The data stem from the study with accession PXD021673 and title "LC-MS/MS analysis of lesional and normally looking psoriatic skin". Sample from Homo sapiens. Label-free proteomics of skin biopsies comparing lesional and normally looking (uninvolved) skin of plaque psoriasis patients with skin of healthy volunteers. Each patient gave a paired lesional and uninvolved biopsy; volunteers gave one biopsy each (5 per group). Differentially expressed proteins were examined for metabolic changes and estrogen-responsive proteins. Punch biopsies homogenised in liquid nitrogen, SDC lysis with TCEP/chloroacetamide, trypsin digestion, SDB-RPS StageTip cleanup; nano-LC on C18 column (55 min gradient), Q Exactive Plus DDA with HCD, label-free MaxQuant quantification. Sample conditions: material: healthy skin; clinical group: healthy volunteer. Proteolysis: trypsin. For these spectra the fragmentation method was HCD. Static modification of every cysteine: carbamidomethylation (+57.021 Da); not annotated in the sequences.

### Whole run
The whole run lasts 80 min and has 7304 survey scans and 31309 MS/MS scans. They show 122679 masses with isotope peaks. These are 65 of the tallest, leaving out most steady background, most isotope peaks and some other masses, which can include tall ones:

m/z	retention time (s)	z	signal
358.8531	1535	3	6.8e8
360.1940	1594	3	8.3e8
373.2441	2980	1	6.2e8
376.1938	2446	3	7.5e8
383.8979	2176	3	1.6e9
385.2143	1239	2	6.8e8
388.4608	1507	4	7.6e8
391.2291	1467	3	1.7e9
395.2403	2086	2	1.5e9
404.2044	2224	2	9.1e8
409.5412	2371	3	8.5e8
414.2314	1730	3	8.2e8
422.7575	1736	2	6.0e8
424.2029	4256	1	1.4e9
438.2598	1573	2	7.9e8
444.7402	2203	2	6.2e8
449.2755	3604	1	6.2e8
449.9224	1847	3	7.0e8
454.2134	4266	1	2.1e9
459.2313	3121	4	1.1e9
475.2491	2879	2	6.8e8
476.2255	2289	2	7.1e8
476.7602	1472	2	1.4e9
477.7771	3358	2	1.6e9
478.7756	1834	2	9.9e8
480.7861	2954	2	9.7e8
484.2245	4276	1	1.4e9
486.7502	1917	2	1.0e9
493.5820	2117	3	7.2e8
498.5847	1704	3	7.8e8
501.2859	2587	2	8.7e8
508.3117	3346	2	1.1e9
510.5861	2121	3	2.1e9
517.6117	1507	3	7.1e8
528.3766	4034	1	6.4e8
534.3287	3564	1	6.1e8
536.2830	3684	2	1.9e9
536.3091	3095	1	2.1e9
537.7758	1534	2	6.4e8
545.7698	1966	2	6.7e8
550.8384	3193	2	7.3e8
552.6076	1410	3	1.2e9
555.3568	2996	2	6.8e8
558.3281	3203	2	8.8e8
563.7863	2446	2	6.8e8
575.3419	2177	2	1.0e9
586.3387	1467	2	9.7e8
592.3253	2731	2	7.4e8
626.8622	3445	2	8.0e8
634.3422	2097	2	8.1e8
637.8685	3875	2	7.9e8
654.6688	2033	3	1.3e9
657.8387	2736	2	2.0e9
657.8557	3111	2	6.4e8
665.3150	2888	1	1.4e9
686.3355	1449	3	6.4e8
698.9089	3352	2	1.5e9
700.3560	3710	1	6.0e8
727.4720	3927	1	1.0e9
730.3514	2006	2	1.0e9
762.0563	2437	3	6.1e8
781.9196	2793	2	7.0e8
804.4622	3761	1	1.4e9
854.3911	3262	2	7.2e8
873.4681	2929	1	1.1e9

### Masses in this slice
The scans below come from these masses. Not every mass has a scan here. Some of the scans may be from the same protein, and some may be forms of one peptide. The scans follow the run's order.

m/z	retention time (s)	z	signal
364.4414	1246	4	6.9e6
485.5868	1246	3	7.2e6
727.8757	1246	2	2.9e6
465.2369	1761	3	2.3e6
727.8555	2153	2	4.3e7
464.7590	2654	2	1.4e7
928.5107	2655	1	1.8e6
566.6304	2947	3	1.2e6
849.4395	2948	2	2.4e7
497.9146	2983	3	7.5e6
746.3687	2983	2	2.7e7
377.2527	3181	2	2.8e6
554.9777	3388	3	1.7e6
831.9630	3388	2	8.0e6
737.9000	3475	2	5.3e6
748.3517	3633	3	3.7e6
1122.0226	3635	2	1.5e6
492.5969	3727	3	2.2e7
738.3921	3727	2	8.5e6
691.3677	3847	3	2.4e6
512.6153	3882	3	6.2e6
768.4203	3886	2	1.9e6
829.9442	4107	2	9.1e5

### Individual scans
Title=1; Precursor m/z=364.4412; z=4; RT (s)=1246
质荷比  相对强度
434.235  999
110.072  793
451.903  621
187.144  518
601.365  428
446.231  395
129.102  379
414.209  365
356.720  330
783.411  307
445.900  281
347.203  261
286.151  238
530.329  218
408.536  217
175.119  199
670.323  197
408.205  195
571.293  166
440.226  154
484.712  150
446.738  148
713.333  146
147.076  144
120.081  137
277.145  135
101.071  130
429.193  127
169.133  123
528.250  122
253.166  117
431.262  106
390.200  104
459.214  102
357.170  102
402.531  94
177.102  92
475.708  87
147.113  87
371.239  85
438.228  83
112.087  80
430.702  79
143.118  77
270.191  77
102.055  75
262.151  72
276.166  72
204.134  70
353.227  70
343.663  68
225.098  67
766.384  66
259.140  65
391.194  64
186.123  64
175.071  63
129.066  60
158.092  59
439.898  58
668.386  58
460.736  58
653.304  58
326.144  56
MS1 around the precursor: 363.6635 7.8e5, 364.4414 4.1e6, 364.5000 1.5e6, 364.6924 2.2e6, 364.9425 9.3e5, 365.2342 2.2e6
Peak assignments: y1+ 175.12, y2+ 276.17, y3+ 347.20, y4+ 434.24, y5+ 571.29, y5++ 286.15, y6++ 343.66, y8++ 429.19, y11+++ 414.21, y12+++ 451.90, b3+ 371.24, b3++ 186.12, y1-NH3+ 158.09, y2-NH3+ 259.14, y5-H2O++ 277.15, y9-NH3++ 484.71, b3-H2O+ 353.23, a2+ 187.14, internal-HS 225.10, internal-LR 270.19, immonium Q 101.07, immonium H 110.07, immonium R-NH3 112.09
Potential peptides:
1. TLRVQGNDHSATR: 99%
From: Inter-alpha-trypsin inhibitor heavy chain H4 (ITIH4, Q14624)

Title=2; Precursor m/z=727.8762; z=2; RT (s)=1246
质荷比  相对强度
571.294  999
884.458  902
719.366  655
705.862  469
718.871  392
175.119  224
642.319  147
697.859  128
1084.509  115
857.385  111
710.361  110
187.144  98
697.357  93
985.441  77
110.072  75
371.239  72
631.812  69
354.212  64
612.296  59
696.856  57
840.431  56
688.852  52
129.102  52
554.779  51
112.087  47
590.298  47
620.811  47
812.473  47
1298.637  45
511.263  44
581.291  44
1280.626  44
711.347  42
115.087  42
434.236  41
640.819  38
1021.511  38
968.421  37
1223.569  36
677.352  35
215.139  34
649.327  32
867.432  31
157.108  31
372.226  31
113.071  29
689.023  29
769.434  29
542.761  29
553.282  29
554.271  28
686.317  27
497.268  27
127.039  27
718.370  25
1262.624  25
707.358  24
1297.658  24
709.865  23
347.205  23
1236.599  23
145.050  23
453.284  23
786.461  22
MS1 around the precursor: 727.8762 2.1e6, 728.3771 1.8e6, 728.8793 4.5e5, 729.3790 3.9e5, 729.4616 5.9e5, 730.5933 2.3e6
The same neutral mass as scan 1, in a different charge state and at about the same time. Recurring here: that scan's b3+, y1+, y3+, y4+ and y5+.
Peak assignments: y1+ 175.12, y3+ 347.21, y4+ 434.24, y5+ 571.29, y6+ 686.32, y8+ 857.39, y9+ 985.44, y10+ 1084.51, y10++ 542.76, y11++ 620.81, y12++ 677.35, b2+ 215.14, b3+ 371.24, b7+ 769.43, b8+ 884.46, b9+ 1021.51, b9++ 511.26, b10++ 554.78, b11++ 590.30, b12+ 1280.63, b12++ 640.82, y1-H2O+ 157.11, y5-H2O+ 553.28, y5-NH3+ 554.27, y9-NH3+ 968.42, y11-NH3+ 1223.57, y11-NH3++ 612.30, b3-NH3+ 354.21, b4-NH3+ 453.28, b8-NH3+ 867.43, b11-H2O++ 581.29, b12-H2O+ 1262.62, b12-H2O++ 631.81, a2+ 187.14, p-H2O++ 718.87, p-NH3++ 719.37, immonium H 110.07, immonium R-NH3 112.09
Potential peptides:
1. TLRVQGNDHSATR: 99%
From: Inter-alpha-trypsin inhibitor heavy chain H4 (ITIH4, Q14624)

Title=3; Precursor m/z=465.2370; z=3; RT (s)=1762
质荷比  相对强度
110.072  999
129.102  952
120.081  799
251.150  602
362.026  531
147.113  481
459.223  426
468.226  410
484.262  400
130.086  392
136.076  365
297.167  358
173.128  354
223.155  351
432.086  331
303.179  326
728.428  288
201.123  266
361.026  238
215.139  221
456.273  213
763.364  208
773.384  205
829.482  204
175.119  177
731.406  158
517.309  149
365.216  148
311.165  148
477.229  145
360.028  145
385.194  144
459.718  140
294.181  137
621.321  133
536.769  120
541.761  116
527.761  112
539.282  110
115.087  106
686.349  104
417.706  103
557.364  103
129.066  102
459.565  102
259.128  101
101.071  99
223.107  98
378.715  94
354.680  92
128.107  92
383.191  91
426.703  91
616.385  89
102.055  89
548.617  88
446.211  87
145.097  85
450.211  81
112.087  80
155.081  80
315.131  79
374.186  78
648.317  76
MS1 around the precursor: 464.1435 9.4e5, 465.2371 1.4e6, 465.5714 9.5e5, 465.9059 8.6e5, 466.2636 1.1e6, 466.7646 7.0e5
Peak assignments: y1+ 147.11, y2+ 294.18, y6+ 686.35, y7+ 773.38, b3+ 385.19, b4+ 484.26, b5+ 621.32, b5++ 311.17, b6++ 354.68, b7++ 383.19, b8++ 426.70, b9++ 477.23, y1-H2O+ 129.10, y1-NH3+ 130.09, b7-H2O++ 374.19, b8-H2O++ 417.71, b9-H2O++ 468.23, b10-H2O++ 541.76, p-NH3+++ 459.57, immonium H 110.07, immonium R-NH3 112.09, immonium F 120.08
Potential peptides:
1. NRNVHSGSTFFK: 99%
From: Inter-alpha-trypsin inhibitor heavy chain H4 (ITIH4, Q14624)

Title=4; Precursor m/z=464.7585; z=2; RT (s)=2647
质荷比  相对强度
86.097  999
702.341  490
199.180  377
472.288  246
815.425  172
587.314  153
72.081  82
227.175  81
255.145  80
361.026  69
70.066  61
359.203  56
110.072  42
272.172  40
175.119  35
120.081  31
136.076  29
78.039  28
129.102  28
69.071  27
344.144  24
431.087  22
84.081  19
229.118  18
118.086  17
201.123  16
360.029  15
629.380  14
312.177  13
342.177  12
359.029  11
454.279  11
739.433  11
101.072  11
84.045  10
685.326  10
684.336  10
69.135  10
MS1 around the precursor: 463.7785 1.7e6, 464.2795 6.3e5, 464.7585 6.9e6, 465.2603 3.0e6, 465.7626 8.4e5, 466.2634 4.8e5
Peak assignments: y1+ 175.12, y2+ 272.17, y3+ 359.20, y4+ 472.29, y5+ 587.31, y6+ 702.34, y7+ 815.43, b2+ 227.18, y2-NH3+ 255.15, y3-NH3+ 342.18, y4-H2O+ 454.28, y6-H2O+ 684.34, a2+ 199.18, internal-LS 201.12, internal-LD 229.12, internal-LDD 344.14, immonium P 70.07, immonium L/I 86.10
Potential peptides:
1. ILDDLSPR: 99%
From: Inter-alpha-trypsin inhibitor heavy chain H4 (ITIH4, Q14624)

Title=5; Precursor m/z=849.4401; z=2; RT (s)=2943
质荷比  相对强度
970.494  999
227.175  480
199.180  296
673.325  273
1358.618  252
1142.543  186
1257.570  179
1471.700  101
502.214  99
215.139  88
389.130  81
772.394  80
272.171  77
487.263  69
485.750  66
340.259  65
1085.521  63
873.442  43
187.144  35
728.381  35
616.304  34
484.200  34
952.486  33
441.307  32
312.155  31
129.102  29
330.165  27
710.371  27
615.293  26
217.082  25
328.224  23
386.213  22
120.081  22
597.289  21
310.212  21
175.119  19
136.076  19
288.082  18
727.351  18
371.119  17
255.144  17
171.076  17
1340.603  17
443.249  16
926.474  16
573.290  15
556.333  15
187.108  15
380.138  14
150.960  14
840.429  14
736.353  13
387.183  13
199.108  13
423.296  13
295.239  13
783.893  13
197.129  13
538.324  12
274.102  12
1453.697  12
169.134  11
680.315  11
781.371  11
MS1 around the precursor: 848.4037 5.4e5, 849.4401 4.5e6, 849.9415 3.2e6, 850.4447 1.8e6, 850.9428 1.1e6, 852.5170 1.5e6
Peak assignments: y1+ 175.12, y2+ 272.17, y3+ 386.21, y4+ 487.26, y5+ 616.30, y6+ 673.33, y7+ 772.39, y8+ 873.44, y9+ 970.49, y9++ 485.75, y10+ 1085.52, y11+ 1142.54, y12+ 1257.57, y13+ 1358.62, y14+ 1471.70, y14++ 736.35, b2+ 227.18, b3+ 340.26, b4+ 441.31, b5+ 556.33, b7+ 728.38, b9+ 926.47, y2-NH3+ 255.14, y9-H2O+ 952.49, y13-H2O+ 1340.60, y14-H2O+ 1453.70, y14-H2O++ 727.35, y15-H2O++ 783.89, b4-H2O+ 423.30, b5-H2O+ 538.32, b7-H2O+ 710.37, a2+ 199.18, p-H2O++ 840.43, internal-LT-CO 187.14, internal-LT-H2O 197.13, internal-PT 199.11, internal-LT 215.14, internal-TD 217.08, internal-TDG 274.10, internal-DGD 288.08, internal-LLT-H2O 310.21, internal-LTD-H2O 312.16, internal-LLT 328.22, internal-LTD 330.17, internal-TDGD 389.13, internal-LLTD 443.25
Potential peptides:
1. ILLTDGDPTVGETNPR: 99%
From: Inter-alpha-trypsin inhibitor heavy chain H4 (ITIH4, Q14624)

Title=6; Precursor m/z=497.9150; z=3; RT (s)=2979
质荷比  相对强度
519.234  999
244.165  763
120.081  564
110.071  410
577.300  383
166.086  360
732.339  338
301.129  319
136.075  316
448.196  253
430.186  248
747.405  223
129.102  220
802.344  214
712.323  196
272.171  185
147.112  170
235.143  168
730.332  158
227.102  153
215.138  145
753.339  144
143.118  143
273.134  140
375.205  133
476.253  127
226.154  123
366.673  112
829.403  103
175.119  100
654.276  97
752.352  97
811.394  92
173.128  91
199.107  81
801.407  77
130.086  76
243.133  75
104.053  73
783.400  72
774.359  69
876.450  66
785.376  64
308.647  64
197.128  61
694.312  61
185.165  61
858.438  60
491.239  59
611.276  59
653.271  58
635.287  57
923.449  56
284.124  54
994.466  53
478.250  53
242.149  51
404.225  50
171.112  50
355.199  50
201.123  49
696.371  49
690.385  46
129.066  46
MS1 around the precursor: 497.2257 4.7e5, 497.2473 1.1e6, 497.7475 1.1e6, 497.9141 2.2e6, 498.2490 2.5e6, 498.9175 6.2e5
Peak assignments: y1+ 147.11, y2+ 244.17, y3+ 375.21, y4+ 476.25, y5+ 577.30, y6+ 690.39, y7+ 747.41, y8+ 876.45, b2+ 301.13, b3+ 448.20, b4+ 519.23, b5++ 308.65, b7+ 802.34, y1-H2O+ 129.10, y1-NH3+ 130.09, y2-H2O+ 226.15, y8-H2O+ 858.44, y9-H2O++ 478.25, b3-H2O+ 430.19, a2+ 273.13, a4+ 491.24, a7+ 774.36, internal-GL-CO 143.12, internal-GL 171.11, internal-LT-H2O 197.13, internal-PE-CO 199.11, internal-LT 215.14, internal-PE 227.10, internal-PEG 284.12, immonium M 104.05, immonium H 110.07, immonium F 120.08, immonium Y 136.08
Potential peptides:
1. HYFAPEGLTTMPK: 99%
From: Inter-alpha-trypsin inhibitor heavy chain H4 (ITIH4, Q14624)

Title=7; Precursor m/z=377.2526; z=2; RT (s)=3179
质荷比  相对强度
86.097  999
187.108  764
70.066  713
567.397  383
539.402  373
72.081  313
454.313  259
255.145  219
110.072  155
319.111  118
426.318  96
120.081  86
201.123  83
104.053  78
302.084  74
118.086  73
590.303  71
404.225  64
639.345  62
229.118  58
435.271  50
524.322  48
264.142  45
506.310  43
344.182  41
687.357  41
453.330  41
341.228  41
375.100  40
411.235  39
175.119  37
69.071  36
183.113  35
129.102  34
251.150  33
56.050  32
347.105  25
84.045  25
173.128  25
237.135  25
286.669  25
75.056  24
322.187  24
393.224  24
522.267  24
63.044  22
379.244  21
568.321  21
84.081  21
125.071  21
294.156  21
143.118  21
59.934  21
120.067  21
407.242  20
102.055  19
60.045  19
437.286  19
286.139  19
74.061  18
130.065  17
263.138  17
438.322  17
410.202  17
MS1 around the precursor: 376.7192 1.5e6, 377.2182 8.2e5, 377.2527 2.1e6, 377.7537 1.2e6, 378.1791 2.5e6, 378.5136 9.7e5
Peak assignments: y2+ 187.11, b3+ 341.23, b4+ 454.31, b5+ 567.40, b4-NH3+ 437.29, a4+ 426.32, a5+ 539.40, immonium P 70.07, immonium L/I 86.10
Potential peptides:
1. RLAILPA: 60%
2. another sequence or form: 40%
From: Inter-alpha-trypsin inhibitor heavy chain H4 (ITIH4, Q14624) (or a close relative), if the peptide is right

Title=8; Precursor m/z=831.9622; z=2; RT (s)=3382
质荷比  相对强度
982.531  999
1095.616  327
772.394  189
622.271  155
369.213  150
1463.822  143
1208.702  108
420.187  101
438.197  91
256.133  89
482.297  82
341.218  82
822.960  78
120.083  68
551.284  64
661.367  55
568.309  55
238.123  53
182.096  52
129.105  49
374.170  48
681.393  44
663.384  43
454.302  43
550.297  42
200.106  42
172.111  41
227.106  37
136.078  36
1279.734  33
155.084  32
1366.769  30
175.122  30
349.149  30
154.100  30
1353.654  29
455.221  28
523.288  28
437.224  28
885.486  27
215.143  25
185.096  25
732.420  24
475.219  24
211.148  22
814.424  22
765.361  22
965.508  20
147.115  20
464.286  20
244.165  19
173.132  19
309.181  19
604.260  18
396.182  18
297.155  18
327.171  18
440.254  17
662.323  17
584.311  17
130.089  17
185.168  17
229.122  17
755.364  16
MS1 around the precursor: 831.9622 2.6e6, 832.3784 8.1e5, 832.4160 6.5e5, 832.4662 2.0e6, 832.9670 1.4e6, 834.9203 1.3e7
Peak assignments: y1+ 175.12, y7+ 772.39, y8+ 885.49, y9+ 982.53, y10+ 1095.62, y11+ 1208.70, y12+ 1279.73, y13+ 1366.77, y14+ 1463.82, y14++ 732.42, b2+ 200.11, b3+ 297.16, b5+ 455.22, b6+ 568.31, b7+ 681.39, y7-NH3+ 755.36, y9-NH3+ 965.51, b2-H2O+ 182.10, b5-NH3+ 438.20, b6-H2O+ 550.30, b6-NH3+ 551.28, b7-H2O+ 663.38, a2+ 172.11, p-H2O++ 822.96, internal-PSAI 369.21, internal-PSAIL 482.30
Potential peptides:
1. QAPSAILPLPGQSVER: 99%
From: Inter-alpha-trypsin inhibitor heavy chain H4 (ITIH4, Q14624)

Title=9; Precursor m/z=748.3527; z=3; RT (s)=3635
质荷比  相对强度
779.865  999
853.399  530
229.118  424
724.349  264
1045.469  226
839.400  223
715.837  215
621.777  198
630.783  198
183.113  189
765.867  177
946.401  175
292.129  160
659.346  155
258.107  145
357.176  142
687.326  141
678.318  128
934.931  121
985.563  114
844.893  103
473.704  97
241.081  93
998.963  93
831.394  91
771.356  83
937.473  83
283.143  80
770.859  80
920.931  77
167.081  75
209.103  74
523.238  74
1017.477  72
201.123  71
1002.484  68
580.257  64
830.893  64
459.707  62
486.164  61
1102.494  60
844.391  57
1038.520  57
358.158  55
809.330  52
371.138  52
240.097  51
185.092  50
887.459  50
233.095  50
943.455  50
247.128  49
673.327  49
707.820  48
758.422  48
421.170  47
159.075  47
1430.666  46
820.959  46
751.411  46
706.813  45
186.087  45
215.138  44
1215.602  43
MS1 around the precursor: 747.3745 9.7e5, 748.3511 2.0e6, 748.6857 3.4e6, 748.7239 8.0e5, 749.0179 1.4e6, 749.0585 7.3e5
Peak assignments: y2+ 247.13, b8+ 946.40, b8++ 473.70, b9+ 1045.47, b9++ 523.24, b10+ 1102.49, b11++ 580.26, b12++ 630.78, b13++ 687.33, b14+ 1430.67, b14++ 715.84, b15++ 779.87, b16++ 853.40, b17++ 934.93, b18++ 998.96, y2-H2O+ 229.12, y3-H2O+ 357.18, y3-NH3+ 358.16, b12-H2O++ 621.78, b13-H2O++ 678.32, b15-H2O++ 770.86, b15-NH3++ 771.36, b16-H2O++ 844.39, b16-NH3++ 844.89, a9+ 1017.48, internal-GT 159.08, internal-GQ 186.09, internal-TL 215.14, internal-QE-H2O 240.10, internal-QE 258.11, internal-YQ 292.13, internal-YQE 421.17
Potential peptides:
1. DTDRFSSHVGGTLGQFYQEV: 99%
From: Inter-alpha-trypsin inhibitor heavy chain H4 (ITIH4, Q14624)

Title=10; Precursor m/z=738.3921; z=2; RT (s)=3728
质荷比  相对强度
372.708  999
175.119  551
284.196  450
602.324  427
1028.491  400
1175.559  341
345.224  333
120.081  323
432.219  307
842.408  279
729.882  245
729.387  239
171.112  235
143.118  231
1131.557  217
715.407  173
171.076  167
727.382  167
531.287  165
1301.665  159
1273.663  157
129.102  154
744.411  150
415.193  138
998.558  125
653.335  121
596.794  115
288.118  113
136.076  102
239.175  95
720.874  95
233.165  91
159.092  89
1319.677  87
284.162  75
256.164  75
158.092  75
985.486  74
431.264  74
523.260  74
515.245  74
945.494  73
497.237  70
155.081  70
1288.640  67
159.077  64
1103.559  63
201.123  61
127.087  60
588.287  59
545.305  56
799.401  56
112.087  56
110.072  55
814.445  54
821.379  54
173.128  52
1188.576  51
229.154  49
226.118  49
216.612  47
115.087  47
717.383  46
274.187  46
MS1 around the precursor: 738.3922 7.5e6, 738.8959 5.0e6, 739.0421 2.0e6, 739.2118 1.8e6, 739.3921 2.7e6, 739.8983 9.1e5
Peak assignments: y1+ 175.12, y3+ 345.22, y5+ 531.29, y7+ 744.41, y7++ 372.71, y9++ 523.26, y10++ 596.79, y11++ 653.34, b2+ 171.11, b3+ 284.20, b4+ 431.26, b8+ 945.49, b10+ 1131.56, b11+ 1188.58, b12+ 1301.67, y1-NH3+ 158.09, y7-NH3+ 727.38, y8-NH3+ 842.41, y9-NH3+ 1028.49, y10-NH3+ 1175.56, y10-NH3++ 588.29, y11-NH3+ 1288.64, b9-NH3+ 985.49, a2+ 143.12, a10+ 1103.56, a12+ 1273.66, p-H2O++ 729.39, p-NH3++ 729.88, immonium R-NH3 112.09, immonium F 120.08, immonium W 159.09
Potential peptides:
1. GLLFWDGRGEGLR: 99%
From: Inter-alpha-trypsin inhibitor heavy chain H4 (ITIH4, Q14624)

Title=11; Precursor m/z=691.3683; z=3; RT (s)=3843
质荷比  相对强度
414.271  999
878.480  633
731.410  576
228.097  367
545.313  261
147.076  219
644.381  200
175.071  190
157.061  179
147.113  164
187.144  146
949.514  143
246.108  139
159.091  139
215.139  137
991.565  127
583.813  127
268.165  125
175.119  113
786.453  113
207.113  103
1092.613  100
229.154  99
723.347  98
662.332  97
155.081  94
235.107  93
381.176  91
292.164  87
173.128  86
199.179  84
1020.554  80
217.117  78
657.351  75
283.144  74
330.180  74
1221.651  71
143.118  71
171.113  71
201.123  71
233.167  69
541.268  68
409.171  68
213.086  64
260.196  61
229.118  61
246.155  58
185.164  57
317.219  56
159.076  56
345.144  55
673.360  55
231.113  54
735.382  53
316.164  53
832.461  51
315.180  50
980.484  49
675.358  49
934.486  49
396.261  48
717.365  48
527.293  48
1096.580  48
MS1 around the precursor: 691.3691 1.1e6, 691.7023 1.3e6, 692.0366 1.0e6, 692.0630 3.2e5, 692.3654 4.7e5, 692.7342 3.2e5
Peak assignments: y1+ 147.11, y2+ 260.20, y3+ 317.22, y4+ 414.27, y5+ 545.31, y6+ 644.38, y7+ 731.41, y8+ 878.48, y9+ 991.57, y10+ 1092.61, y11+ 1221.65, y14++ 832.46, y16++ 949.51, b2+ 175.07, b3+ 246.11, b4+ 409.17, b6+ 723.35, b8+ 980.48, b9++ 541.27, y4-H2O+ 396.26, b2-H2O+ 157.06, b3-H2O+ 228.10, b11-H2O++ 662.33, a2+ 147.08, a4+ 381.18, internal-GL-CO 143.12, internal-PG 155.08, internal-SA 159.08, internal-GL 171.11, internal-TL-CO 187.14, internal-AY-CO 207.11, internal-TL 215.14, internal-AY 235.11, internal-PGL 268.17, internal-YK 292.16, internal-KW 315.18, immonium W 159.09
Potential peptides:
1. SSAYKWKETLFSVMPGLK: 99%
From: Inter-alpha-trypsin inhibitor heavy chain H4 (ITIH4, Q14624)

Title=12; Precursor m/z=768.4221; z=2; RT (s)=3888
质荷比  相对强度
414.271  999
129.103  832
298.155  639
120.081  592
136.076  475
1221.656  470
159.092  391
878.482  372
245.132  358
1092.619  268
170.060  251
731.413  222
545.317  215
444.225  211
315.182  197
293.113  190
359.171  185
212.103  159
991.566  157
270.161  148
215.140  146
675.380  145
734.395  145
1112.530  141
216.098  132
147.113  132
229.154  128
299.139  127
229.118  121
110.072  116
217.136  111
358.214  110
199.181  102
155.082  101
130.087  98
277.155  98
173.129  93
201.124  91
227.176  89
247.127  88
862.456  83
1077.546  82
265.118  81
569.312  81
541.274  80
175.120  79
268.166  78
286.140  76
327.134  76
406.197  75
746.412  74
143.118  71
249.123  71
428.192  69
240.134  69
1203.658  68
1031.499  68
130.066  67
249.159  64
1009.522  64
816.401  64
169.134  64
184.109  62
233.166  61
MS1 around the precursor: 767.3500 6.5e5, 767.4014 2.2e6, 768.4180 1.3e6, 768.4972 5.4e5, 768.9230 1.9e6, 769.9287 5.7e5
Relative to scan 11, the neutral mass is about 536.25 Da lighter. The peaks in common include scan 11's y1+, y4+, y5+, y7+, y8+, y9+, y10+ and y11+. Moved by the same mass: that scan's b8+ to 444.23 (b3+ here).
Peak assignments: y1+ 147.11, y4+ 414.27, y5+ 545.32, y7+ 731.41, y8+ 878.48, y9+ 991.57, y10+ 1092.62, y11+ 1221.66, y12++ 675.38, b2+ 315.18, b3+ 444.23, y1-H2O+ 129.10, y1-NH3+ 130.09, b2-NH3+ 298.16, internal-PG 155.08, internal-TL 215.14, internal-PGL 268.17, immonium F 120.08, immonium W 159.09
Potential peptides:
1. WKETLFSVMPGLK: 99%
From: Inter-alpha-trypsin inhibitor heavy chain H4 (ITIH4, Q14624)

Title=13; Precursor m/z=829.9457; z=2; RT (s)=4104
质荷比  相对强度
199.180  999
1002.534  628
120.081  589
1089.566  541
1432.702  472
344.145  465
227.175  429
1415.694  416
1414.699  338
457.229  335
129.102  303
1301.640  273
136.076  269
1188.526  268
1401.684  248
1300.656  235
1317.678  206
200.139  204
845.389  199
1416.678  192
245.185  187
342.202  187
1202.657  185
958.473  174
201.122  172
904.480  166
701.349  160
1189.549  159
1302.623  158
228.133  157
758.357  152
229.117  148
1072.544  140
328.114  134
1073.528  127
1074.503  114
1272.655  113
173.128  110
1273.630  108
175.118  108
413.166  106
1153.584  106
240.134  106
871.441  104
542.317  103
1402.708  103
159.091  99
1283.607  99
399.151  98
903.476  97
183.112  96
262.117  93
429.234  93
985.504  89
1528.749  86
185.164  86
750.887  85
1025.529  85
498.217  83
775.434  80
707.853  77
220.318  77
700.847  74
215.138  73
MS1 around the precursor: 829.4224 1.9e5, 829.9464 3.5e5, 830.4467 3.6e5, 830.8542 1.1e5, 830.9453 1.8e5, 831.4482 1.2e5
Relative to scan 4, the neutral mass is about 730.37 Da heavier. Shared peaks include scan 4's b2+. Shifted by that mass: scan 4's y2+ to 1002.53 (y8+ here), y3+ to 1089.57 (y9+ here), y4+ to 1202.66 (y10+ here), y5+ to 1317.68 (y11+ here), y6+ to 1432.70 (y12+ here).
Peak assignments: y2+ 245.19, y8+ 1002.53, y9+ 1089.57, y10+ 1202.66, y11+ 1317.68, y12+ 1432.70, b2+ 227.18, b3+ 342.20, b4+ 457.23, b9+ 1025.53, b10+ 1153.58, b11+ 1300.66, b12+ 1414.70, b12++ 707.85, y8-NH3+ 985.50, y9-NH3+ 1072.54, y13-NH3+ 1528.75, a2+ 199.18, a4+ 429.23, a11+ 1272.66, internal-LS-CO 173.13, internal-LS-H2O 183.11, internal-NL-CO 200.14, internal-LS 201.12, internal-NL 228.13, internal-LD 229.12, internal-FN 262.12, internal-LDD 344.15, internal-PRDQFN 758.36, immonium F 120.08, b12+ M+1 1415.69
Potential peptides:
1. ILDDLSPRDQFNLI: 90%
From: Inter-alpha-trypsin inhibitor heavy chain H4 (ITIH4, Q14624)

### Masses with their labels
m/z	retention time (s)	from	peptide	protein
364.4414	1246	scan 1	TLRVQGNDHSATR	ITIH4
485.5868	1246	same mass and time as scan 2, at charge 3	TLRVQGNDHSATR	ITIH4
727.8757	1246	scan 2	TLRVQGNDHSATR	ITIH4
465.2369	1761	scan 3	NRNVHSGSTFFK	ITIH4
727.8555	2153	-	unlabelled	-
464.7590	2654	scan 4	ILDDLSPR	ITIH4
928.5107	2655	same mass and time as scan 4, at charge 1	ILDDLSPR	ITIH4
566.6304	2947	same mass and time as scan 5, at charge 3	ILLTDGDPTVGETNPR	ITIH4
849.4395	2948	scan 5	ILLTDGDPTVGETNPR	ITIH4
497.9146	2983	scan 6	HYFAPEGLTTMPK	ITIH4
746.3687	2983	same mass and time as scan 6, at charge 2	HYFAPEGLTTMPK	ITIH4
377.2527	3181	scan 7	RLAILPA (uncertain)	ITIH4 (or a close relative), if the peptide is right
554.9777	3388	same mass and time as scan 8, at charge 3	QAPSAILPLPGQSVER	ITIH4
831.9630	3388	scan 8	QAPSAILPLPGQSVER	ITIH4
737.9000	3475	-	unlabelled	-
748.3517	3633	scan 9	DTDRFSSHVGGTLGQFYQEV	ITIH4
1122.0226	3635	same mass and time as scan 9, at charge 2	DTDRFSSHVGGTLGQFYQEV	ITIH4
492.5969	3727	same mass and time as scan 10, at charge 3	GLLFWDGRGEGLR	ITIH4
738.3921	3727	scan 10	GLLFWDGRGEGLR	ITIH4
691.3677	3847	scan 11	SSAYKWKETLFSVMPGLK	ITIH4
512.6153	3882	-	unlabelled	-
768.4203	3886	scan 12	WKETLFSVMPGLK	ITIH4
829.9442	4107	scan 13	ILDDLSPRDQFNLI	ITIH4

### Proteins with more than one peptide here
- Scans 1, 2, 3, 4, 5, 6, 8, 9, 10, 11, 12 and 13: 11 peptides of Inter-alpha-trypsin inhibitor heavy chain H4 (ITIH4, Q14624). These scans cover residues 261-273, 300-313, 381-396, 615-626, 730-745, 809-826, 846-858, 863-882 and 896-908 of its 930 residues. Scan 7 may belong here too.